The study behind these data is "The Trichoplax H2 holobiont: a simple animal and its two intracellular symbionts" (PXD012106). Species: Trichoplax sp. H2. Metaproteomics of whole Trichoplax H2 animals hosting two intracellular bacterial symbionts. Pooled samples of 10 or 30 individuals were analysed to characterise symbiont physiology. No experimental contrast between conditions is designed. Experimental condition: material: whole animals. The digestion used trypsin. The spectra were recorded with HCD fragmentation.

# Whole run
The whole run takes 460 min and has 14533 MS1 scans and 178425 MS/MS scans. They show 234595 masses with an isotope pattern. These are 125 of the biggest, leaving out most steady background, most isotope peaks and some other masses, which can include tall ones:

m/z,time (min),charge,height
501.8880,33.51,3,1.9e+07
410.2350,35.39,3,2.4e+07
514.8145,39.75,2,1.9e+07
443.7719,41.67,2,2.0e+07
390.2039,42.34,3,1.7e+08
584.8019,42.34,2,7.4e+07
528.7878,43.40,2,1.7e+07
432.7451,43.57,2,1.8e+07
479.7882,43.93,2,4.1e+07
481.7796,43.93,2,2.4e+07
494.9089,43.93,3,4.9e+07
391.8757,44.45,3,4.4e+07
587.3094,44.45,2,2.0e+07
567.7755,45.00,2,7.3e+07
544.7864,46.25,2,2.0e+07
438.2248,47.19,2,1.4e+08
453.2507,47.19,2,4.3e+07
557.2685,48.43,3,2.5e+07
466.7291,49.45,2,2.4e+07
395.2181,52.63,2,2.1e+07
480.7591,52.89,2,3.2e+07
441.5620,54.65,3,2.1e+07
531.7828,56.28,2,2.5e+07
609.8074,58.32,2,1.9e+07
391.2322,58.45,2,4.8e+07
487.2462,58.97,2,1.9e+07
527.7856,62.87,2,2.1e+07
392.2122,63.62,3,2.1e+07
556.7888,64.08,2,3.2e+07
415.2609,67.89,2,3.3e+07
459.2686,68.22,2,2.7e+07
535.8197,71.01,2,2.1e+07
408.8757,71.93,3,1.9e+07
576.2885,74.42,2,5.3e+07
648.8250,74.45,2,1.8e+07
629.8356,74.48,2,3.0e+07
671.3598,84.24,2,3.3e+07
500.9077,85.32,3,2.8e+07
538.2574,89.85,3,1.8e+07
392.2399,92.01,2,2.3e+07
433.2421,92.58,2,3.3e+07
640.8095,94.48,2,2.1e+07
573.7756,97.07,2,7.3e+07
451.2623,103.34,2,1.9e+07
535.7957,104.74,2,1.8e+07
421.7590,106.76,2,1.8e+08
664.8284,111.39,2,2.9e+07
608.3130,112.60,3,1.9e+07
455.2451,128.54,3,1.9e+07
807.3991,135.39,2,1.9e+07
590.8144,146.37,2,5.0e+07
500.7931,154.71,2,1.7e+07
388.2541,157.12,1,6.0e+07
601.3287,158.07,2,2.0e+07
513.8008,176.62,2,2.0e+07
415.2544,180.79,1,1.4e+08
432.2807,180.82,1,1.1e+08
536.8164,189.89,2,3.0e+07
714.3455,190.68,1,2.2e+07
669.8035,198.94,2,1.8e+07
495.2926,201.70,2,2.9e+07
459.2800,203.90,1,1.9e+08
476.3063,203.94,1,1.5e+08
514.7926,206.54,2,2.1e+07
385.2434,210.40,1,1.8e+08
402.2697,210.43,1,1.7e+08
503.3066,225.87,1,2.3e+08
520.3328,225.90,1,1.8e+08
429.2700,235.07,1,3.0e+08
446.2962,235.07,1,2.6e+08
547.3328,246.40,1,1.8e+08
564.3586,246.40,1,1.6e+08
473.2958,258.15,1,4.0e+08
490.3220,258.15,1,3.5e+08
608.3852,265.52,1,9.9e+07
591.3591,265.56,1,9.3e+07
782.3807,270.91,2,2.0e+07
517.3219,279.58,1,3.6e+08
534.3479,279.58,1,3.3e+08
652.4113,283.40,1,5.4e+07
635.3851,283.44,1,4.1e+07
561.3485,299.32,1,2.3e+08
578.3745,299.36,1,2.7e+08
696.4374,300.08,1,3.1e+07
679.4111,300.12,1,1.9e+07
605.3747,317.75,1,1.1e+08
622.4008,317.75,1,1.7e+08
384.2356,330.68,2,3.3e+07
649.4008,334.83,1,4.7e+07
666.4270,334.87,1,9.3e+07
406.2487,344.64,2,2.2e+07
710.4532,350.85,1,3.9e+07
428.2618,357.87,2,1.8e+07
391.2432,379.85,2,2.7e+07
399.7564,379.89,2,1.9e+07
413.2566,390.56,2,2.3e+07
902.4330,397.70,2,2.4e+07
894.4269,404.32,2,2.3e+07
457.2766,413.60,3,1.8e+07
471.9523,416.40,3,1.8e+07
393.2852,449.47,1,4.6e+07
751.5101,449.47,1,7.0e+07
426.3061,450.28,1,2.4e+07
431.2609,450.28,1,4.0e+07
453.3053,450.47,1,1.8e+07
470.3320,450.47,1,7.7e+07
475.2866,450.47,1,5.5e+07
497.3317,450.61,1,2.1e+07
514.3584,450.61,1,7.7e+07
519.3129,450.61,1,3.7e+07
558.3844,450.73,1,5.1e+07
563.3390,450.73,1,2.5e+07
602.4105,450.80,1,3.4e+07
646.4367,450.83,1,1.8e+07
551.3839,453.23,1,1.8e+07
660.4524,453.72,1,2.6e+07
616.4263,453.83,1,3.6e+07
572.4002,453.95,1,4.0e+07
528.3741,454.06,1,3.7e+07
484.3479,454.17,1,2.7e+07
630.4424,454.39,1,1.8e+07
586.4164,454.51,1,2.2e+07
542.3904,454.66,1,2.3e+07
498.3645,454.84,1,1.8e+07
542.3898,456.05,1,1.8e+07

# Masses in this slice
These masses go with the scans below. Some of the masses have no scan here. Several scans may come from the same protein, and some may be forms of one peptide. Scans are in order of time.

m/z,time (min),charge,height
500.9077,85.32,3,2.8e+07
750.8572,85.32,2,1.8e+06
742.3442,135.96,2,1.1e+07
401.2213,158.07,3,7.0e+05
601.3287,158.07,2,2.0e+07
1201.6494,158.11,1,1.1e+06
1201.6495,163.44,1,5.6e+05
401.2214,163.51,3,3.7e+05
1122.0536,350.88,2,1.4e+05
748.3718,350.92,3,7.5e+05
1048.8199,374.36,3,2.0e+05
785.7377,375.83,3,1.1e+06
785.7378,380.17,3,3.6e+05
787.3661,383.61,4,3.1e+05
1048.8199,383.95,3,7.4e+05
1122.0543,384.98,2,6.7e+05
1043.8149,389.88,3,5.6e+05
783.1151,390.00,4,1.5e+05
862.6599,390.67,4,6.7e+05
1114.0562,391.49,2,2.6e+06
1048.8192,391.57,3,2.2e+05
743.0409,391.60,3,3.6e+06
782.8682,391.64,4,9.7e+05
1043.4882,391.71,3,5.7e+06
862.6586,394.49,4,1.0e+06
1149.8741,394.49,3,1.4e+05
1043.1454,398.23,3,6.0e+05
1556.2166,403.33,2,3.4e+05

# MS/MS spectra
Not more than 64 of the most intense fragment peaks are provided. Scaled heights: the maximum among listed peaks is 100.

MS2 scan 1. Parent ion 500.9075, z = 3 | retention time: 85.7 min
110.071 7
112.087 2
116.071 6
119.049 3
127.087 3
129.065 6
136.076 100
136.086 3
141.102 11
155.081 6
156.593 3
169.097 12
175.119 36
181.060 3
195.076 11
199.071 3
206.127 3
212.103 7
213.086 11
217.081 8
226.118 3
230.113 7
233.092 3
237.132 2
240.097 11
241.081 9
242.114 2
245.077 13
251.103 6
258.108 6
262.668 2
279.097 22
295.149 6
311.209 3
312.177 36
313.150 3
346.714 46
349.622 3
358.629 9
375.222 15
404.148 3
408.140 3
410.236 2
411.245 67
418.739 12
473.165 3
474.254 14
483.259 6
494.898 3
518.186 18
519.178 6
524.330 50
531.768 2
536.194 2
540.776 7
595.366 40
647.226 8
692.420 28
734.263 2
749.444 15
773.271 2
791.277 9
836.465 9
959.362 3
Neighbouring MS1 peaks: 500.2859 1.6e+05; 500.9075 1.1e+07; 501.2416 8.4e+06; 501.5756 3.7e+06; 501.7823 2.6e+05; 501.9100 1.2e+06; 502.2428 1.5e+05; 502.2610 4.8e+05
Putative IDs:
1. QEYDESGPAIVHR [99%]
Source protein: Actin (actin, Q7YTV5, Trichoplax adhaerens)
Assigned peaks:
136.076,Imm-Y
411.245,y(3)
524.330,y(4)
346.714,y(6)++
595.366,y(5)
312.177,y(2)
175.119,y(1)
692.420,y(6)
279.097,YD internal
518.186,b(4)-H2O
375.222,y(7)++
749.444,y(7)
474.254,y(9)-H2O++
245.077,DE internal
418.739,y(8)++
169.097,PA internal
240.097,b(2)-H2O
141.102,PA-CO internal
836.465,y(8)
791.277,b(7)-H2O
241.081,b(2)-NH3
217.081,ES internal
647.226,b(5)-H2O
230.113,a(2)
540.776,y(10)++
110.071,Imm-H
251.103,YD-CO internal
155.081,GP internal
483.259,y(9)++
295.149,y(2)-NH3
258.108,b(2)
404.148,b(3)-NH3
226.118,GPA internal
127.087,GP-CO internal
199.071,ES-H2O internal
206.127,y(3)++
313.150,SGPA internal
494.898,precursor-H2O+++
156.593,y(2)++
959.362,b(9)-H2O
408.140,EYD internal
531.768,y(10)-H2O++
734.263,b(6)-H2O
536.194,b(4)
242.114,SGP internal
262.668,y(4)++
112.087,Imm-R-NH3
237.132,VH internal

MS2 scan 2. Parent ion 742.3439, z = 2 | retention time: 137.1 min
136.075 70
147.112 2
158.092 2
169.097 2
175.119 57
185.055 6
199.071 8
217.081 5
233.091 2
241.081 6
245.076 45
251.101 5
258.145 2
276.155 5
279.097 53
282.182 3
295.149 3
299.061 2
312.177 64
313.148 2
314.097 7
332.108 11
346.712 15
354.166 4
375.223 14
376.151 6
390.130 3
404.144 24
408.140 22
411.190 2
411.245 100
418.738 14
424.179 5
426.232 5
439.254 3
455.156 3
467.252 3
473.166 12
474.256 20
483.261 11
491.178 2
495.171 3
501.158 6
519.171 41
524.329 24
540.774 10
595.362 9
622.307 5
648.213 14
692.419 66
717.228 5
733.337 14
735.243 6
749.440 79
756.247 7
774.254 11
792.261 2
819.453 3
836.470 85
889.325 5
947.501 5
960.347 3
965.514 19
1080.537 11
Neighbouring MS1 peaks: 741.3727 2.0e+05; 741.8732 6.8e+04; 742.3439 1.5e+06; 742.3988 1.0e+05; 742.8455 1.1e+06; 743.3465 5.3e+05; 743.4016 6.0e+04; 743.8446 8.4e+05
Against scan 1, this peptide measures about 17.03 Da lighter. Recurring here: scan 1's y(6), y(6)++, y(7), y(7)++, y(8), y(8)++, y(9)++ and y(10)++. Shifted by that mass: that scan's b(2) to 241.081, b(4) to 519.171.
Putative IDs:
1. (pyro)-QEYDESGPAIVHR [99%]
Source protein: Actin (actin, Q7YTV5, Trichoplax adhaerens)
Assigned peaks:
411.245,y(3)
836.470,y(8)
749.440,y(7)
136.075,Imm-Y
692.419,y(6)
312.177,y(2)
175.119,y(1)
279.097,YD internal
245.076,DE internal
519.171,b(4)
404.144,b(3)
524.329,y(4)
408.140,EYD internal
474.256,y(9)-H2O++
965.514,y(9)
346.712,y(6)++
733.337,precursor-H2O++
418.738,y(8)++
648.213,b(5)
375.223,y(7)++
1080.537,y(10)
332.108,DES internal
774.254,b(7)-H2O
483.261,y(9)++
540.774,y(10)++
595.362,y(5)
199.071,ES-H2O internal
314.097,DES-H2O internal
376.151,a(3)
241.081,b(2)
501.158,b(4)-H2O
735.243,b(6)
251.101,YD-CO internal
717.228,b(6)-H2O
889.325,b(8)
217.081,ES internal
947.501,y(9)-H2O
622.307,y(11)++
390.130,EYD-H2O internal
960.347,b(9)
495.171,YDES internal
295.149,y(2)-NH3
282.182,PAI internal
313.148,SGPA internal
792.261,b(7)
158.092,y(1)-NH3
491.178,a(4)
169.097,PA internal

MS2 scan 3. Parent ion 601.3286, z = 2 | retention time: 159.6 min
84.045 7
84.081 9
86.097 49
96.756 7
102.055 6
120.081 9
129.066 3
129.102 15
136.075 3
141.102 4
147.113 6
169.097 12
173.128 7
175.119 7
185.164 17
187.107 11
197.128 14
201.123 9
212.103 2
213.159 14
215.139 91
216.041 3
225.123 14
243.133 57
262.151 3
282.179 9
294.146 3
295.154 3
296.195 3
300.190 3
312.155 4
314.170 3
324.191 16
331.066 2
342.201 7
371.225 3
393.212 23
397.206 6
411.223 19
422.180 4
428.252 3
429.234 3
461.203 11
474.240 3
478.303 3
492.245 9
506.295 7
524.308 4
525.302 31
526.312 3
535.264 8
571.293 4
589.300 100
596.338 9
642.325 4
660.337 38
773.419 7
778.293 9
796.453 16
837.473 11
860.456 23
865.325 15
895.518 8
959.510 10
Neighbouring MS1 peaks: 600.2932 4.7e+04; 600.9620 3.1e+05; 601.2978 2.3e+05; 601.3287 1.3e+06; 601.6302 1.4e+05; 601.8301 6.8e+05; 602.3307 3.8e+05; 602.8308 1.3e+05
Putative IDs:
1. EIVSLAPPTM(ox)K [99%]
Source protein: Actin (actin, Q7YTV5, Trichoplax adhaerens)
Assigned peaks:
589.300,y(5)
215.139,a(2)
243.133,b(2)
86.097,Imm-L/I
660.337,y(6)
525.302,y(5)-CH4SO
860.456,y(8)
411.223,b(4)-H2O
185.164,IV-CO internal
324.191,b(3)-H2O
796.453,y(8)-CH4SO
129.102,y(1)-H2O
225.123,b(2)-H2O
213.159,IV internal
169.097,AP internal
187.107,VS internal
282.179,LAP internal
201.123,SL internal
596.338,y(6)-CH4SO
84.081,Imm-K-NH3
492.245,y(4)
895.518,y(9)-CH4SO
773.419,y(7)
84.045,Imm-E-H2O
173.128,SL-CO internal
342.201,b(3)
102.055,a(1)
147.113,y(1)
141.102,AP-CO internal
642.325,y(6)-H2O
524.308,b(5)-H2O
571.293,y(5)-H2O
371.225,VSLA internal
474.240,y(4)-H2O
300.190,IVS internal
295.154,y(5)++
429.234,b(4)
428.252,y(4)-CH4SO
294.146,y(2)

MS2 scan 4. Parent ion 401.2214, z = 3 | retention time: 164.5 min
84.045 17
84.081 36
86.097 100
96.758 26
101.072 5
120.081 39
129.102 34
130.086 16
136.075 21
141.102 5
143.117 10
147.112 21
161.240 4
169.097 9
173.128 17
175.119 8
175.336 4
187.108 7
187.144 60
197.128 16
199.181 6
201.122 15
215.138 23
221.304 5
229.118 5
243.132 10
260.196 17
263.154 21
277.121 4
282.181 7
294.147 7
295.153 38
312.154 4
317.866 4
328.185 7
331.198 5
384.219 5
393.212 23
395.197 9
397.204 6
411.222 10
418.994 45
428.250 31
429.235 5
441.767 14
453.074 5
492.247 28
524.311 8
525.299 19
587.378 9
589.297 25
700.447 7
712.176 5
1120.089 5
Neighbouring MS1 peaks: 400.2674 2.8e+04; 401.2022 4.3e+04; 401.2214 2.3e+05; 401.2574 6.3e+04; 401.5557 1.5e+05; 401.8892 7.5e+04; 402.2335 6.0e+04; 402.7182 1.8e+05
The same neutral mass as scan 3, in a different charge state, but 5 min later. Shared peaks include that scan's b(2), b(4), y(1), y(2), y(4), y(5) and y(5)++.
Putative IDs:
1. EIVSLAPPTM(ox)K [99%]
Source protein: Actin (actin, Q7YTV5, Trichoplax adhaerens)
Assigned peaks:
86.097,Imm-L/I
295.153,y(5)++
84.081,Imm-K-NH3
129.102,y(1)-H2O
428.250,y(4)-CH4SO
492.247,y(4)
589.297,y(5)
215.138,a(2)
263.154,y(5)-CH4SO++
147.112,y(1)
525.299,y(5)-CH4SO
84.045,Imm-E-H2O
130.086,y(1)-NH3
411.222,b(4)-H2O
243.132,b(2)
395.197,y(3)
524.311,b(5)-H2O
294.147,y(2)
282.181,LAP internal
429.235,b(4)
331.198,y(3)-CH4SO
277.121,y(2)-NH3

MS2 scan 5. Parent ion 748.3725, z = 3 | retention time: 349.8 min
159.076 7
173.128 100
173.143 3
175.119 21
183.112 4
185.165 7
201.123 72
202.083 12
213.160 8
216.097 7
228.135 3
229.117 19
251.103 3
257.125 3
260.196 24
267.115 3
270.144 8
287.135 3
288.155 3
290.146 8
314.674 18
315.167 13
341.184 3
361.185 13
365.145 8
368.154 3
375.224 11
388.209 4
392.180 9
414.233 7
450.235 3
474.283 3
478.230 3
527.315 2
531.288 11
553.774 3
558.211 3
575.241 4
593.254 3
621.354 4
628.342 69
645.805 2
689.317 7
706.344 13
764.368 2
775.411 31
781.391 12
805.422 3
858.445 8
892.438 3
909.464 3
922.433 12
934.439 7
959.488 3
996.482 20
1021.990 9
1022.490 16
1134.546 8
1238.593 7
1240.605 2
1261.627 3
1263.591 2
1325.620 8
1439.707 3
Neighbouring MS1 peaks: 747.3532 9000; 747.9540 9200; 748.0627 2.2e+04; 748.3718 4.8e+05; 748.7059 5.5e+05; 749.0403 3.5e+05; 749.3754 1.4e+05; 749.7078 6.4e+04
Putative IDs:
1. DLYSNIVLSGGTTM(ox)FPGIADR [99%]
Source protein: Actin (actin, Q7YTV5, Trichoplax adhaerens)
Assigned peaks:
201.123,a(2)
628.342,y(6)
775.411,y(7)
175.119,y(1)
229.117,b(2)
314.674,y(6)++
315.167,SNI internal
361.185,y(3)
706.344,b(6)
922.433,y(8)
202.083,SN internal
531.288,y(5)
392.180,b(3)
213.160,IV internal
858.445,y(8)-CH4SO
290.146,y(2)
1325.620,y(13)
365.145,YSN internal
689.317,b(6)-NH3
185.165,IV-CO internal
216.097,GGT internal
159.076,GT internal
1238.593,y(12)
414.233,SNIV internal
575.241,b(5)-H2O
388.209,y(7)++
228.135,NI internal
553.774,y(10)-H2O++
593.254,b(5)
478.230,LYSN internal
805.422,b(7)
251.103,YS internal

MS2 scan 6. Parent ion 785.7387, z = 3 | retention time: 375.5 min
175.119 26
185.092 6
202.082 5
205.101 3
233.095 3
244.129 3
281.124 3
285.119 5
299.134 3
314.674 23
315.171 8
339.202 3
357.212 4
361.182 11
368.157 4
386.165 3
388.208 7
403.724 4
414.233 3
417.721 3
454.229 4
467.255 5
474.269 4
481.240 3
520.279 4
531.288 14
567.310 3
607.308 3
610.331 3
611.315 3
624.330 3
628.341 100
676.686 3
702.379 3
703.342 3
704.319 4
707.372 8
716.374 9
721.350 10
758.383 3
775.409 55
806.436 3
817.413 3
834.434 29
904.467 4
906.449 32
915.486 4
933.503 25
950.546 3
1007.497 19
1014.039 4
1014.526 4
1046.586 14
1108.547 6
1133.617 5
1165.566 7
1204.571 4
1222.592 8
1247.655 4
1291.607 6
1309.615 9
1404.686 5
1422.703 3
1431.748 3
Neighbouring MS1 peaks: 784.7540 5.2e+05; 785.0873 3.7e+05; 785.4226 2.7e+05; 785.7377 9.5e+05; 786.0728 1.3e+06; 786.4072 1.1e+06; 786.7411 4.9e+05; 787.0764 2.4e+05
Against scan 5, this peptide measures about 112.10 Da heavier. Recurring here: that scan's y(1), y(3), y(5), y(6), y(6)++, y(7) and y(7)++.
Putative IDs:
1. KDLYSNIVLSGGTTMFPGIADR [99%]
Source protein: Actin (actin, Q7YTV5, Trichoplax adhaerens)
Assigned peaks:
628.341,y(6)
775.409,y(7)
906.449,y(8)
834.434,b(7)
175.119,y(1)
933.503,b(8)
314.674,y(6)++
1007.497,y(9)
531.288,y(5)
1046.586,b(9)
361.182,y(3)
721.350,b(6)
1309.615,y(13)
716.374,b(14)-H2O++
1222.592,y(12)
1165.566,y(11)
388.208,y(7)++
1291.607,y(13)-H2O
1108.547,y(10)
467.255,b(8)++
1404.686,y(14)-H2O
202.082,SN internal
1133.617,b(10)
704.319,b(6)-NH3
1204.571,y(12)-H2O
520.279,b(4)
1247.655,b(12)
915.486,b(8)-H2O
357.212,b(3)
454.229,PGIAD internal
474.269,y(4)
607.308,b(5)
817.413,b(7)-NH3
611.315,y(6)-NH3
414.233,SNIV internal
417.721,b(7)++
1422.703,y(14)
244.129,b(2)
205.101,TM-CO internal
339.202,b(3)-H2O
233.095,TM internal
806.436,a(7)
703.342,b(6)-H2O
567.310,b(10)++
624.330,b(12)++
1431.748,b(14)-H2O
758.383,y(7)-NH3
610.331,y(6)-H2O

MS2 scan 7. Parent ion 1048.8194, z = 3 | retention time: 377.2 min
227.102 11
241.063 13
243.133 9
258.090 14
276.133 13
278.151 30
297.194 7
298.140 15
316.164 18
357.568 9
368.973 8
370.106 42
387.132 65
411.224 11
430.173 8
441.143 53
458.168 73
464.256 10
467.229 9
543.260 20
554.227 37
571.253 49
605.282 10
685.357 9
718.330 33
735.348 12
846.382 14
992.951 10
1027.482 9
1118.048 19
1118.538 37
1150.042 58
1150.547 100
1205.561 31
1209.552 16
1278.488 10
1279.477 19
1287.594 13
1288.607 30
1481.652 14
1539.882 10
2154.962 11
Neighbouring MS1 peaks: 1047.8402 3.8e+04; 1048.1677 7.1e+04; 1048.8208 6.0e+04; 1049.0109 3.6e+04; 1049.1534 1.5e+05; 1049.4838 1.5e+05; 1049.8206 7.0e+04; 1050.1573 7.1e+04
Putative IDs:
1. C(cam)PEALFQPAFLGM(ox)ESAGIHETTYNSVMK [90%]
Source protein: Actin (actin, Q7YTV5, Trichoplax adhaerens)
Assigned peaks:
1150.547,y(21)++ isotope
458.168,b(4)
387.132,b(3)
1150.042,y(21)++
571.253,b(5)
718.330,b(6)
1205.561,y(22)-NH3++
278.151,y(2)
543.260,a(5)
316.164,PAF internal
1209.552,y(10)
298.140,PEA internal
846.382,b(7)
258.090,b(2)
276.133,FQ internal
1287.594,y(23)++
411.224,PEAL internal
227.102,PE internal
464.256,y(4)
605.282,y(10)++
1027.482,precursor-CH4SO+++
430.173,a(4)

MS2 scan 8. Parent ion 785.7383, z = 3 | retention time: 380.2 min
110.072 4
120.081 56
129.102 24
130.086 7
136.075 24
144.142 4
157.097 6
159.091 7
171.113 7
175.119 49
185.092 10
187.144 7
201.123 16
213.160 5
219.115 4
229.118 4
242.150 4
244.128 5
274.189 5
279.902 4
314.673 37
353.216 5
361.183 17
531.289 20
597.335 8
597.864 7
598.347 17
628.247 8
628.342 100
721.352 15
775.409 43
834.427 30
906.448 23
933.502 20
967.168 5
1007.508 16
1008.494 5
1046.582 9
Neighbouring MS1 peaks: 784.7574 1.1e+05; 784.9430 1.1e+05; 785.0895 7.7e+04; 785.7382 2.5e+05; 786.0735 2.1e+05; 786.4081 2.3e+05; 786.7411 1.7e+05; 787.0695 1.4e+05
The same precursor as scan 6, but 5 min later. Recurring here: that scan's y(1), y(3), y(5), y(6), y(6)++, y(7), y(8) and y(9).
Putative IDs:
1. KDLYSNIVLSGGTTMFPGIADR [99%]
Source protein: Actin (actin, Q7YTV5, Trichoplax adhaerens)
Assigned peaks:
628.342,y(6)
120.081,Imm-F
175.119,y(1)
775.409,y(7)
314.673,y(6)++
834.427,b(7)
136.075,Imm-Y
906.448,y(8)
933.502,b(8)
531.289,y(5)
361.183,y(3)
201.123,LS internal
1007.508,y(9)
721.352,b(6)
1046.582,b(9)
171.113,GI internal
244.128,b(2)
213.160,IV internal
242.150,GIA internal
229.118,DL internal

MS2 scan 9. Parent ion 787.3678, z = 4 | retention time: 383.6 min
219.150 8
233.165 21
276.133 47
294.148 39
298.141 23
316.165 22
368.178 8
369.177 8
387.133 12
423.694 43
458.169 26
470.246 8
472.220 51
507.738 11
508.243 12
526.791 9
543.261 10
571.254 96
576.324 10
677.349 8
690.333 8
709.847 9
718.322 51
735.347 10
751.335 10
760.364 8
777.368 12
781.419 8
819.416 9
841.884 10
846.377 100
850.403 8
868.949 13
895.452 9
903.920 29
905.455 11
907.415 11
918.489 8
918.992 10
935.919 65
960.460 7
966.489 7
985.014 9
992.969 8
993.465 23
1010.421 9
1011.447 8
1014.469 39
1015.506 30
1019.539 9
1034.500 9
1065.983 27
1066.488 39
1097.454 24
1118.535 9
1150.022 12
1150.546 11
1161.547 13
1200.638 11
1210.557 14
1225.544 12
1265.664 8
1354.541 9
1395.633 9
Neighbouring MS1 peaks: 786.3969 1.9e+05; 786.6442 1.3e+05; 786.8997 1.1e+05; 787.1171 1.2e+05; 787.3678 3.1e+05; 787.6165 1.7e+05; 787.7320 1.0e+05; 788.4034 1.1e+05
Putative IDs:
1. C(cam)PEALFQPAFLGMESAGIHETTYNSVM(ox)K picked at isotope +2 [95%]
Source protein: Actin (actin, Q7YTV5, Trichoplax adhaerens)
Assigned peaks:
846.377,b(7)
571.254,b(5)
935.919,y(17)++
718.322,b(6)
276.133,FQ internal
1066.488,y(19)++ isotope
1014.469,b(9)
294.148,y(2)
903.920,y(17)-CH4SO++
1065.983,y(19)++
458.169,b(4)
298.141,PEA internal
316.165,PAF internal
1161.547,b(10)
1150.022,y(21)++
1225.544,y(10)
777.368,y(14)++
387.133,b(3)
907.415,y(16)++
841.884,y(15)++
543.261,a(5)
895.452,y(8)-CH4SO
1395.633,y(12)
690.333,y(25)++++

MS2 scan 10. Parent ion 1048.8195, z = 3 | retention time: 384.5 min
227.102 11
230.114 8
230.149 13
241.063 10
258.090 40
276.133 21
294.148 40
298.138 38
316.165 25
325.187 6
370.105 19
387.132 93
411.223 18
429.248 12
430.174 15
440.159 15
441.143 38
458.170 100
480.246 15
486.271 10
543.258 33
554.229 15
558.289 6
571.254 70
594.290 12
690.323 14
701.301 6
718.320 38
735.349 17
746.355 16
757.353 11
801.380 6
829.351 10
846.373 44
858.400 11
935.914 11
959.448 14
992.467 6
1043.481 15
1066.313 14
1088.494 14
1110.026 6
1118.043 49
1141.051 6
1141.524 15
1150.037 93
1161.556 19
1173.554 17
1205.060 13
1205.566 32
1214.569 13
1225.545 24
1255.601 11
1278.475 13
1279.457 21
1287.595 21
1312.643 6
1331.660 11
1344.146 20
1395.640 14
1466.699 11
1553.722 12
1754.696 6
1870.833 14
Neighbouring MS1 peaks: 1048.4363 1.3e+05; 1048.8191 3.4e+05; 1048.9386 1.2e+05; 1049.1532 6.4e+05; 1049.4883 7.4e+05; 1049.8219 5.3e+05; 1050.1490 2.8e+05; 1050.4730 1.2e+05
Same precursor as scan 7, but 7 min later. A modification may sit on another residue here, which would move the fragments between the two sites. Shared peaks include that scan's b(2), b(3), b(4), b(5), b(6), b(7), y(21)++ and y(23)++.
Putative IDs:
1. C(cam)PEALFQPAFLGMESAGIHETTYNSVM(ox)K [99%]
Source protein: Actin (actin, Q7YTV5, Trichoplax adhaerens)
Assigned peaks:
458.170,b(4)
387.132,b(3)
1150.037,y(21)++
571.254,b(5)
1118.043,y(21)-CH4SO++
846.373,b(7)
294.148,y(2)
258.090,b(2)
718.320,b(6)
298.138,PEA internal
543.258,a(5)
1205.566,y(22)-NH3++
316.165,PAF internal
1225.545,y(10)
276.133,FQ internal
1287.595,y(23)++
1344.146,y(24)++
1161.556,b(10)
411.223,PEAL internal
430.174,a(4)
1141.524,y(21)-NH3++
480.246,y(4)
440.159,b(4)-H2O
690.323,a(6)
1870.833,y(17)
959.448,y(8)
1088.494,y(9)
1395.640,y(12)
1205.060,y(22)-H2O++
230.149,y(2)-CH4SO
429.248,PAFL internal
594.290,y(5)
1553.722,y(14)
757.353,y(6)
1466.699,y(13)
227.102,PE internal
858.400,y(7)
1255.601,y(23)-CH4SO++
935.914,y(17)++
1331.660,b(12)
486.271,LFQP internal
829.351,b(7)-NH3
1141.051,y(21)-H2O++
558.289,PEALF internal
992.467,y(18)++

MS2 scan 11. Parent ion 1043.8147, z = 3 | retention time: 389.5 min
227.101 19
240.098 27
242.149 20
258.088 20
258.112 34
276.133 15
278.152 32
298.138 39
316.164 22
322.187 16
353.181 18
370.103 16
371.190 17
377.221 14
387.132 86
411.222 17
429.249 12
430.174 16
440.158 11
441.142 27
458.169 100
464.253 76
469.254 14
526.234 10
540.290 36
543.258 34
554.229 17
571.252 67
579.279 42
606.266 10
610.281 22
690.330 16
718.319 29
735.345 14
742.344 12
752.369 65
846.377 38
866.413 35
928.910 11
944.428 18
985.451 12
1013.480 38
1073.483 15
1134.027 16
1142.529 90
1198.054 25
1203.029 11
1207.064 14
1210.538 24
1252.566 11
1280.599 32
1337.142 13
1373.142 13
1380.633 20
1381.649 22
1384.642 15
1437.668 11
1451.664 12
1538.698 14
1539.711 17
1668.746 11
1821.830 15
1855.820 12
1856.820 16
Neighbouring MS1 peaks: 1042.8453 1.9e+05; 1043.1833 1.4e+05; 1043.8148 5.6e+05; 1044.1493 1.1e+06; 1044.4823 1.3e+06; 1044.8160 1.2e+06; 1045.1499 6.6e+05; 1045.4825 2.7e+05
Compared with scan 7, the neutral mass is about 15.01 Da lighter. The peaks in common include scan 7's b(2), b(3), b(4), b(5), b(6), b(7), y(2) and y(4). Shifted by that mass, divided by the ion's charge: scan 7's y(21)++ to 1142.529.
Putative IDs:
1. C(cam)PEALFQPAFLGMESAGIHETTYN(deam)SVMK [99%]
Source protein: Actin (actin, Q7YTV5, Trichoplax adhaerens)
Assigned peaks:
458.169,b(4)
1142.529,y(21)++
387.132,b(3)
464.253,y(4)
571.252,b(5)
579.279,y(5)
298.138,PEA internal
846.377,b(7)
543.258,a(5)
278.152,y(2)
718.319,b(6)
1198.054,y(22)-NH3++
1210.538,y(10)
316.164,PAF internal
1380.633,y(12)
242.149,AGI internal
258.088,b(2)
227.101,PE internal
944.428,y(8)
411.222,PEAL internal
1539.711,y(14) isotope
1134.027,y(21)-NH3++
1856.820,y(17) isotope
430.174,a(4)
690.330,a(6)
276.133,FQ internal
1073.483,y(9)
1538.698,y(14)
377.221,y(3)
429.249,PAFL internal
1451.664,y(13)
1855.820,y(17)
742.344,y(6)
440.158,b(4)-H2O

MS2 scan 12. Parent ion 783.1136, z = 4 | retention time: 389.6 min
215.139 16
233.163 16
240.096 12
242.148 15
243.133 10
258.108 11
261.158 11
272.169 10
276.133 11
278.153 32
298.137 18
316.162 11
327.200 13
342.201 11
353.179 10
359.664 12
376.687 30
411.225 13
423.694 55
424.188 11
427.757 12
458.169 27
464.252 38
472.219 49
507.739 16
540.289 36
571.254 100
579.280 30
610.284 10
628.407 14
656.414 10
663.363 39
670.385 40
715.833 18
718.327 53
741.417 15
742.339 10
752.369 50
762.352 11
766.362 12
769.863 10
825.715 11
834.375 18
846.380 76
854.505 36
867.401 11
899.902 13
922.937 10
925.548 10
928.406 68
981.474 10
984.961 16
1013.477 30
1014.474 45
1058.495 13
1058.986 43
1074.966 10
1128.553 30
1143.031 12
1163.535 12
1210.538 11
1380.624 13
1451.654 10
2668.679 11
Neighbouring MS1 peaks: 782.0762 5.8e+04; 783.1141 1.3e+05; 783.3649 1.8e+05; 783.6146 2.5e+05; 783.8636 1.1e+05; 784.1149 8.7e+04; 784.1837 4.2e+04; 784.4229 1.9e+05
The same neutral mass as scan 11, at another charge and at about the same time. Shared peaks include that scan's b(6), b(7), y(2), y(4), y(5), y(6), y(10) and y(12).
Putative IDs:
1. C(cam)PEALFQPAFLGMESAGIHETTYN(deam)SVMK [98%]
Source protein: Actin (actin, Q7YTV5, Trichoplax adhaerens)
Assigned peaks:
571.254,b(5)
846.380,b(7)
928.406,y(17)++
718.327,b(6)
1014.474,b(9)
464.252,y(4)
278.153,y(2)
579.280,y(5)
458.169,b(4)
834.375,y(15)++
298.137,PEA internal
984.961,y(18)++
242.148,AGI internal
1058.495,y(19)++
899.902,y(16)++
1380.624,y(12)
411.225,PEAL internal
316.162,PAF internal
1210.538,y(10)
742.339,y(6)
769.863,y(14)++

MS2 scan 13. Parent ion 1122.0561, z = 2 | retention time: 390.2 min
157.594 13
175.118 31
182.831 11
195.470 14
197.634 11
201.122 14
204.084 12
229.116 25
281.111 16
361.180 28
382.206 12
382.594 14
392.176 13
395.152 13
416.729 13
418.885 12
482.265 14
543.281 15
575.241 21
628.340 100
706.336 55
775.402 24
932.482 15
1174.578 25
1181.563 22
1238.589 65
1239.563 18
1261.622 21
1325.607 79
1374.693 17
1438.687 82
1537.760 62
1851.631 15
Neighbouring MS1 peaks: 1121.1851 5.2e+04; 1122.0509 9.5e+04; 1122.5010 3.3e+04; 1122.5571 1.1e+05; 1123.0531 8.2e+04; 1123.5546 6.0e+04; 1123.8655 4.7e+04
The same neutral mass as scan 5, at another charge, but 40 min later. Shared peaks include scan 5's b(2), b(3), b(6), y(1), y(3), y(6), y(7) and y(13).
Putative IDs:
1. DLYSNIVLSGGTTM(ox)FPGIADR [99%]
Source protein: Actin (actin, Q7YTV5, Trichoplax adhaerens)
Assigned peaks:
628.340,y(6)
1438.687,y(14)
1325.607,y(13)
1537.760,y(15)
706.336,b(6)
175.118,y(1)
361.180,y(3)
1174.578,y(12)-CH4SO
229.116,b(2)
775.402,y(7)
1181.563,y(11)
575.241,b(5)-H2O
1374.693,y(14)-CH4SO
201.122,a(2)
392.176,b(3)

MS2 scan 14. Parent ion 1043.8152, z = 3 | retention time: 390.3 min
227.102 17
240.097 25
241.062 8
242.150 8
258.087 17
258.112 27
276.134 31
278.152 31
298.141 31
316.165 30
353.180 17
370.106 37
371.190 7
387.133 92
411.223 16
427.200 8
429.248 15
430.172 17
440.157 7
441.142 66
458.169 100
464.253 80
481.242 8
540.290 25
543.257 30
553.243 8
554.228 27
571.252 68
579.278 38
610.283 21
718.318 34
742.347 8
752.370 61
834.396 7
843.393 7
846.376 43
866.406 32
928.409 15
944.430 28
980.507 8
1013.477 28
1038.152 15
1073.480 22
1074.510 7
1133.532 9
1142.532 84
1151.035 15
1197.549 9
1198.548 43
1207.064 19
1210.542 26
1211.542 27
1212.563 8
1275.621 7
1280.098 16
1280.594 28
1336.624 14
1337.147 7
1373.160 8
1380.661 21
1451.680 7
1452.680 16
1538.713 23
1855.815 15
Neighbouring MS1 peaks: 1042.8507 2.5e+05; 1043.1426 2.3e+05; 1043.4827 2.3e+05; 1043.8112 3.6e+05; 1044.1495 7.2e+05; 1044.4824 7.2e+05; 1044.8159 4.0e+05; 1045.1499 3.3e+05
The same precursor as scan 11. Recurring here: scan 11's y(8), y(9), y(10), y(12), y(13), y(14), y(17) and y(21)++.
Putative IDs:
1. C(cam)PEALFQPAFLGMESAGIHETTYN(deam)SVMK [99%]
Source protein: Actin (actin, Q7YTV5, Trichoplax adhaerens)
Assigned peaks:
458.169,b(4)
387.133,b(3)
1142.532,y(21)++
464.253,y(4)
571.252,b(5)
846.376,b(7)
579.278,y(5)
718.318,b(6)
276.134,FQ internal
278.152,y(2)
298.141,PEA internal
543.257,a(5)
316.165,PAF internal
944.430,y(8)
1280.594,y(23)++ isotope
1211.542,y(10) isotope
1210.542,y(10)
1538.713,y(14)
1073.480,y(9)
1380.661,y(12)
430.172,a(4)
258.087,b(2)
227.102,PE internal
1280.098,y(23)++
411.223,PEAL internal
1855.815,y(17)
1038.152,precursor-NH3+++
429.248,PAFL internal
928.409,y(17)++
1336.624,y(24)++
1197.549,y(22)-H2O++
1133.532,y(21)-H2O++
481.242,IHET internal
742.347,y(6)
242.150,AGI internal
553.243,b(5)-H2O
440.157,b(4)-H2O
843.393,y(7)
1451.680,y(13)

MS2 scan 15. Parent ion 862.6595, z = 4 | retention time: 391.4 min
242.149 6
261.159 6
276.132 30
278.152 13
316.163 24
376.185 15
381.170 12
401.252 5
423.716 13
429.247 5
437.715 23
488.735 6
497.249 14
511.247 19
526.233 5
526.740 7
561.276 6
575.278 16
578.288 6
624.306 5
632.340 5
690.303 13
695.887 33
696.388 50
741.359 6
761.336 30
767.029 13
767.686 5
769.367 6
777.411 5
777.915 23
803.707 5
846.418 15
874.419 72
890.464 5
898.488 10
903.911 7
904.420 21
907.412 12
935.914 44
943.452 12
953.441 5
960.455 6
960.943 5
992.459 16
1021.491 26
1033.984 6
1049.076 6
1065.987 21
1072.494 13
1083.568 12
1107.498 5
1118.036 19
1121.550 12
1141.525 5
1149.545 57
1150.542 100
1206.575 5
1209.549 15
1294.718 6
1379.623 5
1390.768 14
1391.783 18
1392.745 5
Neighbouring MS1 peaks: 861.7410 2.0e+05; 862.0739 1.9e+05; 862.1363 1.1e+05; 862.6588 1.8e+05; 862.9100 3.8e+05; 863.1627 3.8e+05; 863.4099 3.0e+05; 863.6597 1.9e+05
Relative to scan 10, the neutral mass is about 303.17 Da heavier. The peaks in common include that scan's y(17)++ and y(18)++. Moved by the same mass: scan 10's b(3) to 690.303 (b(5) here), b(4) to 761.336 (b(6) here), b(5) to 874.419 (b(7) here), b(6) to 1021.491 (b(8) here), b(7) to 1149.545 (b(9) here).
Putative IDs:
1. FRC(cam)PEALFQPAFLGM(ox)ESAGIHETTYNSVMK [99%]
Source protein: Actin (actin, Q7YTV5, Trichoplax adhaerens)
Assigned peaks:
874.419,b(7)
1149.545,b(9)
935.914,y(17)++
276.132,FQ internal
761.336,b(6)
1021.491,b(8)
316.163,PAF internal
437.715,b(7)++
1065.987,y(19)++
511.247,b(8)++
992.459,y(18)++
575.278,b(9)++
1209.549,y(10)
278.152,y(2)
690.303,b(5)
767.029,y(21)+++
1072.494,y(9)
1121.550,a(9)
907.412,y(16)++
381.170,b(6)++
943.452,y(8)
903.911,y(17)-CH4SO++
960.455,y(18)-CH4SO++
578.288,y(5)
242.149,AGI internal
561.276,y(5)-NH3
261.159,LF internal
769.367,y(14)++
741.359,y(6)
1141.525,y(21)-NH3++
429.247,PAFL internal

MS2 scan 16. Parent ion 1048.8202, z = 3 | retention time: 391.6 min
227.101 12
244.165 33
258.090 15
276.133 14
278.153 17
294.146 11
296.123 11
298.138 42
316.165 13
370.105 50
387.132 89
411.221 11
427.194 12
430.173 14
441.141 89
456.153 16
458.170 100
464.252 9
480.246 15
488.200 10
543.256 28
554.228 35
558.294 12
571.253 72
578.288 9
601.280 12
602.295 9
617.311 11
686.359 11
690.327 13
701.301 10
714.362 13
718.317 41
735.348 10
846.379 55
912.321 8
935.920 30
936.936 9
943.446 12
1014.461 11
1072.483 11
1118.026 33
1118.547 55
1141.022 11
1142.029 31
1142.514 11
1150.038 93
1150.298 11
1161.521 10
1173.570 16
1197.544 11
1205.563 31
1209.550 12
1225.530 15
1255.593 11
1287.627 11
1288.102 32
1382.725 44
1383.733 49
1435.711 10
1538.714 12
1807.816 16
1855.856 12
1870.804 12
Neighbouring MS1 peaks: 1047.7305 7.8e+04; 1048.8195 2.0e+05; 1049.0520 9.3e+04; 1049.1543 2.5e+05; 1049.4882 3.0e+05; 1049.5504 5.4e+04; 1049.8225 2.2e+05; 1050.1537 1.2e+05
Same precursor as scan 10, but 7 min later. A modification may sit on another residue here, which would move the fragments between the two sites. Shared peaks include scan 10's b(3), b(4), b(5), b(6), b(7), y(17), y(17)++ and y(21)++.
Putative IDs:
1. C(cam)PEALFQPAFLGM(ox)ESAGIHETTYNSVMK [99%]
Source protein: Actin (actin, Q7YTV5, Trichoplax adhaerens)
Assigned peaks:
458.170,b(4)
1150.038,y(21)++
387.132,b(3)
571.253,b(5)
846.379,b(7)
298.138,PEA internal
718.317,b(6)
1205.563,y(22)-NH3++
935.920,y(17)++
543.256,a(5)
278.153,y(2)
258.090,b(2)
430.173,a(4)
276.133,FQ internal
316.165,PAF internal
690.327,y(12)++
558.294,PEALF internal
943.446,b(8)
1870.804,y(17)
227.101,PE internal
1209.550,y(10)
1287.627,y(23)++
1255.593,y(23)-CH4SO++
411.221,PEAL internal
1014.461,b(9)
1141.022,y(21)-H2O++
1072.483,y(9)
1161.521,b(10)
464.252,y(4)
578.288,y(5)

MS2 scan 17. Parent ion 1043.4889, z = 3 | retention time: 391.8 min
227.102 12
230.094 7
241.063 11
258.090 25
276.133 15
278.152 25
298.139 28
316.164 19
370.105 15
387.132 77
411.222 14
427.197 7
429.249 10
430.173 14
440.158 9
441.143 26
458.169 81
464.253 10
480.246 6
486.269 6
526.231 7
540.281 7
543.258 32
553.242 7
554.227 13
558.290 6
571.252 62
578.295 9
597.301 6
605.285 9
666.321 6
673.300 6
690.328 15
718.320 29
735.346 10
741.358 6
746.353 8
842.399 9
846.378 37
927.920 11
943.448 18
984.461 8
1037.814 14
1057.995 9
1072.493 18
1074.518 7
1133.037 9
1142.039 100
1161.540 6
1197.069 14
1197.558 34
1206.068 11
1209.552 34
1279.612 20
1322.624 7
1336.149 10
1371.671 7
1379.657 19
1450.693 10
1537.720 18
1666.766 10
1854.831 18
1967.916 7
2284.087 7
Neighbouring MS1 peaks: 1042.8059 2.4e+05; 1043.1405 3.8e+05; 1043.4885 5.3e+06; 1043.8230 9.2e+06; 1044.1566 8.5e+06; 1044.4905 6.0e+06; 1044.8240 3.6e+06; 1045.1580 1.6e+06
Against scan 11, this peptide measures about 0.98 Da lighter. Shared peaks include that scan's b(2), b(3), b(4), b(5), b(6), b(7), y(2) and y(4). Shifted by that mass: that scan's y(5) to 578.295, y(6) to 741.358, y(9) to 1072.493, y(10) to 1209.552, y(12) to 1379.657.
Putative IDs:
1. C(cam)PEALFQPAFLGMESAGIHETTYNSVMK [99%]
Source protein: Actin (actin, Q7YTV5, Trichoplax adhaerens)
Assigned peaks:
1142.039,y(21)++
458.169,b(4)
387.132,b(3)
571.252,b(5)
846.378,b(7)
1209.552,y(10)
1197.558,y(22)-NH3++
543.258,a(5)
718.320,b(6)
298.139,PEA internal
258.090,b(2)
278.152,y(2)
1279.612,y(23)++
1379.657,y(12)
316.164,PAF internal
1072.493,y(9)
1537.720,y(14)
1854.831,y(17)
276.133,FQ internal
690.328,y(12)++
1037.814,precursor-NH3+++
1197.069,y(22)-H2O++
411.222,PEAL internal
430.173,a(4)
227.102,PE internal
1206.068,y(22)++
927.920,y(17)++
1336.149,y(24)++
1450.693,y(13)
464.253,y(4)
1666.766,y(15)
429.249,PAFL internal
440.158,b(4)-H2O
605.285,y(10)++
842.399,y(7)
578.295,y(5)
1057.995,y(19)++
1133.037,y(21)-H2O++
984.461,y(18)++
553.242,b(5)-H2O
1967.916,y(18)
230.094,a(2)
1371.671,y(25)++
558.290,PEALF internal
486.269,LFQP internal
741.358,y(6)
1161.540,b(10)

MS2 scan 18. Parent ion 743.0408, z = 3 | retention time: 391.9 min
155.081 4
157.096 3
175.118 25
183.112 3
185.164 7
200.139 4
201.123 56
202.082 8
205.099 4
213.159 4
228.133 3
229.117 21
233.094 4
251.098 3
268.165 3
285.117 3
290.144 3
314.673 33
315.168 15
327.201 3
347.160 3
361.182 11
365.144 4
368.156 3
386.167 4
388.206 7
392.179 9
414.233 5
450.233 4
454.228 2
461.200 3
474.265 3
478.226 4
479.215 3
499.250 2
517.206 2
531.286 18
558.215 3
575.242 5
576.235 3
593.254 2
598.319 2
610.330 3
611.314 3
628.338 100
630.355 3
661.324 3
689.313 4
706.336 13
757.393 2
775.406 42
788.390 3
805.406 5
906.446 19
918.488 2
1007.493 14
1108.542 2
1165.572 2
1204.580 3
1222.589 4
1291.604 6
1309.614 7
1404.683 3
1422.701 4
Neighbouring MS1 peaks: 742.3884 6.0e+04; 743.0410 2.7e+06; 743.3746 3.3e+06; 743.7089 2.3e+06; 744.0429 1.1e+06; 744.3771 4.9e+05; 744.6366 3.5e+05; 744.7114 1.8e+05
Relative to scan 5, the neutral mass is about 16.00 Da lighter. Shared peaks include scan 5's y(1), y(2), y(3), y(5), y(6), y(6)++, y(7) and y(7)++. Moved by the same mass: scan 5's y(8) to 906.446, y(12) to 1222.589, y(13) to 1309.614.
Putative IDs:
1. DLYSNIVLSGGTTMFPGIADR [99%]
Source protein: Actin (actin, Q7YTV5, Trichoplax adhaerens)
Assigned peaks:
628.338,y(6)
201.123,a(2)
775.406,y(7)
314.673,y(6)++
175.118,y(1)
229.117,b(2)
906.446,y(8)
531.286,y(5)
1007.493,y(9)
706.336,b(6)
361.182,y(3)
392.179,b(3)
202.082,SN internal
1309.614,y(13)
185.164,IV-CO internal
388.206,y(7)++
1291.604,y(13)-H2O
805.406,b(7)
414.233,SNIV internal
575.242,b(5)-H2O
365.144,YSN internal
1222.589,y(12)
478.226,LYSN internal
233.094,TM internal
689.313,b(6)-NH3
155.081,PG internal
213.159,IV internal
205.099,TM-CO internal
1422.701,y(14)
200.139,NI-CO internal
327.201,NIV internal
611.314,y(6)-NH3
610.330,y(6)-H2O
1204.580,y(12)-H2O
1404.683,y(14)-H2O
228.133,NI internal
461.200,b(4)-H2O
290.144,y(2)
268.165,PGI internal
474.265,y(4)
479.215,b(4)
1165.572,y(11)
593.254,b(5)
918.488,b(8)
1108.542,y(10)
454.228,PGIAD internal
757.393,y(7)-H2O

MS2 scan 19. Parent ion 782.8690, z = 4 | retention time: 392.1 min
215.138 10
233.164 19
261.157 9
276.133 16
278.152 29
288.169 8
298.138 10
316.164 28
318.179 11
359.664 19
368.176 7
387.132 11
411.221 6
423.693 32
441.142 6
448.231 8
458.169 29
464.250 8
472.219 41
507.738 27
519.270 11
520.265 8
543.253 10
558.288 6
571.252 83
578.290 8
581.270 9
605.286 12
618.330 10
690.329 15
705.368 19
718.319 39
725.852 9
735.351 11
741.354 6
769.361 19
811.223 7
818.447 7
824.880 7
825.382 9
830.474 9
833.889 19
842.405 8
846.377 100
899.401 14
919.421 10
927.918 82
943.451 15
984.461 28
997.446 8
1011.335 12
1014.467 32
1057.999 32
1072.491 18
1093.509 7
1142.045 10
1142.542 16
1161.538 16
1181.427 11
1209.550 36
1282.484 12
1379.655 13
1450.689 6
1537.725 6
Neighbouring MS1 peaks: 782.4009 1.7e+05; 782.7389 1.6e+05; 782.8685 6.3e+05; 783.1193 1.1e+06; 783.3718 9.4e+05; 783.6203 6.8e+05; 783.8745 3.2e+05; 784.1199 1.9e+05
The same neutral mass as scan 17, at another charge and at about the same time. Recurring here: that scan's y(12), y(12)++, y(13), y(14), y(17)++, y(18)++, y(19)++ and y(21)++.
Putative IDs:
1. C(cam)PEALFQPAFLGMESAGIHETTYNSVMK [95%]
Source protein: Actin (actin, Q7YTV5, Trichoplax adhaerens)
Assigned peaks:
846.377,b(7)
571.252,b(5)
927.918,y(17)++
718.319,b(6)
1209.550,y(10)
1014.467,b(9)
1057.999,y(19)++
458.169,b(4)
278.152,y(2)
984.461,y(18)++
316.164,PAF internal
833.889,y(15)++
233.164,LF-CO internal
769.361,y(14)++
1072.491,y(9)
276.133,FQ internal
1161.538,b(10)
1142.542,y(21)++ isotope
690.329,y(12)++
899.401,y(16)++
1379.655,y(12)
605.286,y(10)++
387.132,b(3)
318.179,FLG internal
298.138,PEA internal
1142.045,y(21)++
825.382,y(7)-NH3
725.852,y(13)++
261.157,LF internal
997.446,b(9)-NH3
842.405,y(7)
464.250,y(4)
578.290,y(5)
824.880,y(15)-H2O++
1093.509,b(20)++
1537.725,y(14)
411.221,PEAL internal
558.288,PEALF internal
741.354,y(6)
1450.689,y(13)

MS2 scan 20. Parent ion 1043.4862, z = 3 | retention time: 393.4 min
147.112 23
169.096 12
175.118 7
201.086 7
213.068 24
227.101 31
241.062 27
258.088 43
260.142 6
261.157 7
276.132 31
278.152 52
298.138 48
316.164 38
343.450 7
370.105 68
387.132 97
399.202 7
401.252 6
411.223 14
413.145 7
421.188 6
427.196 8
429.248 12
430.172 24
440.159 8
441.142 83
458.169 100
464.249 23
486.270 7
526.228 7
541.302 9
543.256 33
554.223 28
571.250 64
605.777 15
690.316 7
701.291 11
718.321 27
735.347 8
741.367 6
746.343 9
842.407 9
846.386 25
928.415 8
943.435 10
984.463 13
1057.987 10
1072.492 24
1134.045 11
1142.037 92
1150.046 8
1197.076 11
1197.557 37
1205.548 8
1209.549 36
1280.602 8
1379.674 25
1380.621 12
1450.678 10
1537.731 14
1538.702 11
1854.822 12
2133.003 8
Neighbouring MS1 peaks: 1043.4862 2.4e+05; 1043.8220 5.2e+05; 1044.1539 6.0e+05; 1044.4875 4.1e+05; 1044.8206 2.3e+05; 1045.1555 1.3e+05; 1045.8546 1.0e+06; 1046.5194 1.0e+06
The same precursor as scan 17, but 2 min later. Shared peaks include scan 17's y(10), y(12), y(13), y(14), y(17), y(18)++, y(19)++ and y(21)++.
Putative IDs:
1. C(cam)PEALFQPAFLGMESAGIHETTYNSVMK [99%]
Source protein: Actin (actin, Q7YTV5, Trichoplax adhaerens)
Assigned peaks:
458.169,b(4)
387.132,b(3)
1142.037,y(21)++
571.250,b(5)
278.152,y(2)
298.138,PEA internal
258.088,b(2)
316.164,PAF internal
1197.557,y(22)-NH3++
1209.549,y(10)
543.256,a(5)
227.101,PE internal
276.132,FQ internal
718.321,b(6)
1379.674,y(12)
846.386,b(7)
1072.492,y(9)
430.172,a(4)
464.249,y(4)
147.112,y(1)
411.223,PEAL internal
1537.731,y(14)
984.463,y(18)++
429.248,PAFL internal
169.096,PA internal
1854.822,y(17)
1197.076,y(22)-H2O++
1450.678,y(13)
943.435,b(8)
1057.987,y(19)++
842.407,y(7)
440.159,b(4)-H2O
261.157,LF internal
486.270,LFQP internal
201.086,EA internal
260.142,y(2)-H2O
741.367,y(6)

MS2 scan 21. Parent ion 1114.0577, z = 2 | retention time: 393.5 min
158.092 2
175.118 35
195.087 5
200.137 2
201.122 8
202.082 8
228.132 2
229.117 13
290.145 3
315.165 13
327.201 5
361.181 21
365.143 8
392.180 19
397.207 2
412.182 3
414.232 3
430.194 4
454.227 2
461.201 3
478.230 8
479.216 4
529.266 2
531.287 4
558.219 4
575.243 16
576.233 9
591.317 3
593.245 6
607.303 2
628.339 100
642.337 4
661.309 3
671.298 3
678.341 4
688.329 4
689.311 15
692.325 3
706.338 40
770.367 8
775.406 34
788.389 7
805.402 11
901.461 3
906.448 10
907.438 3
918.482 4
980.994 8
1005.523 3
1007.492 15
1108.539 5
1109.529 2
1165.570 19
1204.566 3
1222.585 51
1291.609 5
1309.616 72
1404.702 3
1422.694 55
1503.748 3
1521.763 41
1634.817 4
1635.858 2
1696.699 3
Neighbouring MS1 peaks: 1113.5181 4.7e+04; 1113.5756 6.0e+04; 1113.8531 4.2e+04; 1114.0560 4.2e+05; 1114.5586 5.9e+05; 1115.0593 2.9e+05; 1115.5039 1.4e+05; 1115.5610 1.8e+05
The same neutral mass as scan 18, in a different charge state, but 2 min later. Recurring here: that scan's y(7), y(8), y(9), y(10), y(11), y(12), y(13) and y(14).
Putative IDs:
1. DLYSNIVLSGGTTMFPGIADR [99%]
Source protein: Actin (actin, Q7YTV5, Trichoplax adhaerens)
Assigned peaks:
628.339,y(6)
1309.616,y(13)
1422.694,y(14)
1222.585,y(12)
1521.763,y(15)
706.338,b(6)
175.118,y(1)
775.406,y(7)
361.181,y(3)
392.180,b(3)
1165.570,y(11)
575.243,b(5)-H2O
689.311,b(6)-NH3
1007.492,y(9)
315.165,SNI internal
229.117,b(2)
805.402,b(7)
906.448,y(8)
576.233,b(5)-NH3
201.122,a(2)
478.230,LYSN internal
202.082,SN internal
365.143,YSN internal
1291.609,y(13)-H2O
327.201,NIV internal
1108.539,y(10)
531.287,y(5)
918.482,b(8)
678.341,a(6)
479.216,b(4)
688.329,b(6)-H2O
290.145,y(2)
414.232,SNIV internal
901.461,b(8)-NH3
1503.748,y(15)-H2O
461.201,b(4)-H2O
1204.566,y(12)-H2O
1005.523,b(9)
228.132,NI internal
158.092,y(1)-NH3
454.227,PGIAD internal
200.137,NI-CO internal

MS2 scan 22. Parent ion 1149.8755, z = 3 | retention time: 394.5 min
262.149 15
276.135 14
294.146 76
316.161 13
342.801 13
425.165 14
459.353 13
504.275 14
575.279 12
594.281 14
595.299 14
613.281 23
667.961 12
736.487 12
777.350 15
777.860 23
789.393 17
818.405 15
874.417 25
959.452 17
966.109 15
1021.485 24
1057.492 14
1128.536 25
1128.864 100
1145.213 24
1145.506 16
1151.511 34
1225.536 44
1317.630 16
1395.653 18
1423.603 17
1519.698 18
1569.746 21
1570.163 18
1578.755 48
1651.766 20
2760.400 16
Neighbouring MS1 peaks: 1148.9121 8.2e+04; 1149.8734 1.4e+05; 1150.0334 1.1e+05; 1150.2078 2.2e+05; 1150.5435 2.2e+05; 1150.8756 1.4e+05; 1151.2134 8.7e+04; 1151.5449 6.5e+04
Same neutral mass as scan 15, at another charge, but 3 min later. A modification may sit on another residue here, which would move the fragments between the two sites. The peaks in common include that scan's b(7), b(8) and b(9)++.
Putative IDs:
1. FRC(cam)PEALFQPAFLGMESAGIHETTYNSVM(ox)K [90%]
Source protein: Actin (actin, Q7YTV5, Trichoplax adhaerens)
Assigned peaks:
294.146,y(2)
1225.536,y(10)
874.417,b(7)
1128.536,precursor-CH4SO+++
1021.485,b(8)
613.281,y(10)++
1395.653,y(12)
1519.698,b(27)-NH3++
959.452,y(8)
789.393,b(13)++
1317.630,b(11)
777.350,y(14)++
594.281,y(5)
1057.492,y(19)-NH3++
276.135,y(2)-H2O
316.161,PAF internal
575.279,b(9)++

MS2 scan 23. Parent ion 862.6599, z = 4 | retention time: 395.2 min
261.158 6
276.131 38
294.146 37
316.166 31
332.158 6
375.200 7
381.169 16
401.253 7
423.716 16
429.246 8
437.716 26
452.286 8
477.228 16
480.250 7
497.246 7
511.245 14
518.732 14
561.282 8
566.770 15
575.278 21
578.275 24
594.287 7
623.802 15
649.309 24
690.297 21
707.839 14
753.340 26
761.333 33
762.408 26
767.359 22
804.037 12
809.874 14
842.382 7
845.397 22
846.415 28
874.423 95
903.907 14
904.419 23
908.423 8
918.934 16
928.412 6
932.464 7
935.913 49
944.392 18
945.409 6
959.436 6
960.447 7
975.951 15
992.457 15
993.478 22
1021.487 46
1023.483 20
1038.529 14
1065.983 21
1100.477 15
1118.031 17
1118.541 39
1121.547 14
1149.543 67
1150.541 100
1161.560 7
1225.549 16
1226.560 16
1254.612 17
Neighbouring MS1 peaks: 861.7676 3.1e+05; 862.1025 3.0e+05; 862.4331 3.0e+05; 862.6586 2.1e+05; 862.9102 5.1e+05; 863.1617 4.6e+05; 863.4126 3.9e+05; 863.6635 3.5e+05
Same precursor as scan 15, but 4 min later. A modification may sit on another residue here, which would move the fragments between the two sites. Recurring here: that scan's b(7)++, b(8), b(8)++, b(9), b(9)++, y(17)++, y(18)++ and y(19)++.
Putative IDs:
1. FRC(cam)PEALFQPAFLGMESAGIHETTYNSVM(ox)K [90%]
Source protein: Actin (actin, Q7YTV5, Trichoplax adhaerens)
Assigned peaks:
874.423,b(7)
1149.543,b(9)
935.913,y(17)++
1021.487,b(8)
294.146,y(2)
761.333,b(6)
316.166,PAF internal
437.716,b(7)++
575.278,b(9)++
690.297,b(5)
1065.983,y(19)++
1226.560,y(10) isotope
1225.549,y(10)
381.169,b(6)++
992.457,y(18)++
566.770,b(9)-NH3++
623.802,b(10)++
1121.547,a(9)
511.245,b(8)++
429.246,PAFL internal
480.250,y(4)
960.447,y(8) isotope
594.287,y(5)
959.436,y(8)

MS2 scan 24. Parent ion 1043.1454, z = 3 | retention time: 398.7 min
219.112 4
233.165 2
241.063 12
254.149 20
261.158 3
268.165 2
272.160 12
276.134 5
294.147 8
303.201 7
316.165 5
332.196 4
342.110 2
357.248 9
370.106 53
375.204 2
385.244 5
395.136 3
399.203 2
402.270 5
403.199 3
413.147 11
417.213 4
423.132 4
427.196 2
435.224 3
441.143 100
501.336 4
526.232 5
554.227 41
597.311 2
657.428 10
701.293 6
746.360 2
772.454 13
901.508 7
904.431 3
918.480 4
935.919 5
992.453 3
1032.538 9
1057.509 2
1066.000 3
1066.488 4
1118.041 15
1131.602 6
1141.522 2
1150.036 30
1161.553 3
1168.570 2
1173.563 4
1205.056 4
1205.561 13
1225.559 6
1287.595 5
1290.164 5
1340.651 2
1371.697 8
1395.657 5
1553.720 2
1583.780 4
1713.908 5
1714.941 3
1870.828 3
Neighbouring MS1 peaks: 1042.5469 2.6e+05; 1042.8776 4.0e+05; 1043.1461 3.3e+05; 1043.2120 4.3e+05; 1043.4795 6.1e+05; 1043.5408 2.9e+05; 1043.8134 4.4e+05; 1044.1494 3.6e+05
Putative IDs:
1. C(pyrocam)PEALFQPAFLGMESAGIHETTYNSVM(ox)K [40%]
Source protein: Actin (actin, Q7YTV5, Trichoplax adhaerens), if the peptide is right
Assigned peaks:
441.143,b(4)
370.106,b(3)
554.227,b(5)
1150.036,y(21)++
1118.041,y(21)-CH4SO++
1205.561,y(22)-NH3++
241.063,b(2)
413.147,a(4)
294.147,y(2)
1225.559,y(10)
701.293,b(6)
276.134,FQ internal
316.165,PAF internal
1287.595,y(23)++
1395.657,y(12)
526.232,a(5)
935.919,y(17)++
219.112,AF internal
423.132,b(4)-H2O
332.196,ALF internal
1205.056,y(22)-H2O++
1870.828,y(17)
1161.553,y(10)-CH4SO
992.453,y(18)++
261.158,LF internal
1066.000,y(19)++
1553.720,y(14)
375.204,y(3)-H2O
342.110,a(3)
233.165,LF-CO internal
1141.522,y(21)-NH3++

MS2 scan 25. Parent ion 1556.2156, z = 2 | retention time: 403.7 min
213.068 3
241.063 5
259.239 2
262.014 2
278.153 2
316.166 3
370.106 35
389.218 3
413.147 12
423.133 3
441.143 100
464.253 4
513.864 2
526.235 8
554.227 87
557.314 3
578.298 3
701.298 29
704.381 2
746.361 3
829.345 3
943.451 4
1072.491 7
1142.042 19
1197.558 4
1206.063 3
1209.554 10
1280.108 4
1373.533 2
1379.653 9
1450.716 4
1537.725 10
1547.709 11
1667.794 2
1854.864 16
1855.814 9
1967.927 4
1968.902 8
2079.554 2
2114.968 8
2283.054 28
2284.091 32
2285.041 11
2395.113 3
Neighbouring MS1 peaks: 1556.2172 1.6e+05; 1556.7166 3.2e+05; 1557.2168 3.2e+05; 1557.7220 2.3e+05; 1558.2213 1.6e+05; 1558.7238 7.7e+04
Relative to scan 20, the neutral mass is about 17.02 Da lighter. The peaks in common include that scan's y(2), y(4), y(9), y(10), y(12), y(14) and y(21)++. Moved by the same mass: scan 20's b(2) to 241.063, b(3) to 370.106, b(4) to 441.143, b(5) to 554.227, b(6) to 701.298.
Putative IDs:
1. C(pyrocam)PEALFQPAFLGMESAGIHETTYNSVMK [75%]
Source protein: Actin (actin, Q7YTV5, Trichoplax adhaerens), if the peptide is right
Assigned peaks:
441.143,b(4)
554.227,b(5)
370.106,b(3)
701.298,b(6)
2283.054,y(21)
1142.042,y(21)++
1854.864,y(17)
413.147,a(4)
1547.709,precursor-NH3++
1537.725,y(14)
1209.554,y(10)
1379.653,y(12)
526.235,a(5)
2114.968,y(19)
1072.491,y(9)
241.063,b(2)
1450.716,y(13)
464.253,y(4)
1967.927,y(18)
943.451,y(8)
1197.558,y(22)-NH3++
578.298,y(5)
213.068,a(2)
423.133,b(4)-H2O
1206.063,y(22)++
389.218,LFQ internal
316.166,PAF internal
829.345,b(7)
278.153,y(2)

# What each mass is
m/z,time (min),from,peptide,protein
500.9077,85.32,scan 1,QEYDESGPAIVHR,actin
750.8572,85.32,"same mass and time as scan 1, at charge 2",QEYDESGPAIVHR,actin
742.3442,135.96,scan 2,(pyro)-QEYDESGPAIVHR,actin
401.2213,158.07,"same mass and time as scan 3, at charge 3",EIVSLAPPTM(ox)K,actin
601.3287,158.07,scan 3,EIVSLAPPTM(ox)K,actin
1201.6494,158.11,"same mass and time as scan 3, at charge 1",EIVSLAPPTM(ox)K,actin
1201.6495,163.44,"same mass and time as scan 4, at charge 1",EIVSLAPPTM(ox)K,actin
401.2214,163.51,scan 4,EIVSLAPPTM(ox)K,actin
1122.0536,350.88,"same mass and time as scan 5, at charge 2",DLYSNIVLSGGTTM(ox)FPGIADR,actin
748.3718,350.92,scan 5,DLYSNIVLSGGTTM(ox)FPGIADR,actin
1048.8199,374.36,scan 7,C(cam)PEALFQPAFLGM(ox)ESAGIHETTYNSVMK,actin
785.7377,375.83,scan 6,KDLYSNIVLSGGTTMFPGIADR,actin
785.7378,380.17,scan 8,KDLYSNIVLSGGTTMFPGIADR,actin
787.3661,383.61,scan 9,C(cam)PEALFQPAFLGMESAGIHETTYNSVM(ox)K picked at isotope +2,actin
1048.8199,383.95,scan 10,C(cam)PEALFQPAFLGMESAGIHETTYNSVM(ox)K,actin
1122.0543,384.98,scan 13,DLYSNIVLSGGTTM(ox)FPGIADR,actin
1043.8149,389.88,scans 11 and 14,C(cam)PEALFQPAFLGMESAGIHETTYN(deam)SVMK,actin
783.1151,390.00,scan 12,C(cam)PEALFQPAFLGMESAGIHETTYN(deam)SVMK,actin
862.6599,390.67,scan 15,FRC(cam)PEALFQPAFLGM(ox)ESAGIHETTYNSVMK,actin
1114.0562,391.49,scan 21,DLYSNIVLSGGTTMFPGIADR,actin
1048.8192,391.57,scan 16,C(cam)PEALFQPAFLGM(ox)ESAGIHETTYNSVMK,actin
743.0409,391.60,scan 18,DLYSNIVLSGGTTMFPGIADR,actin
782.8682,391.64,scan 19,C(cam)PEALFQPAFLGMESAGIHETTYNSVMK,actin
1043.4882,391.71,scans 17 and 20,C(cam)PEALFQPAFLGMESAGIHETTYNSVMK,actin
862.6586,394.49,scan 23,FRC(cam)PEALFQPAFLGMESAGIHETTYNSVM(ox)K,actin
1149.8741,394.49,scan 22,FRC(cam)PEALFQPAFLGMESAGIHETTYNSVM(ox)K,actin
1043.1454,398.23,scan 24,C(pyrocam)PEALFQPAFLGMESAGIHETTYNSVM(ox)K (only a guess),"actin, if the peptide is right"
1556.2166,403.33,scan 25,C(pyrocam)PEALFQPAFLGMESAGIHETTYNSVMK (uncertain),"actin, if the peptide is right"

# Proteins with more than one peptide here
- Scans 1, 2, 3, 4, 5, 6, 7, 8, 9, 10, 11, 12, 13, 14, 15, 16, 17, 18, 19, 20, 21, 22 and 23: 6 peptides of Actin (actin, Q7YTV5, Trichoplax adhaerens). These scans cover residues 256-285, 292-313, 317-327 and 361-373 of its 376 residues. Scans 24 and 25 may belong here too.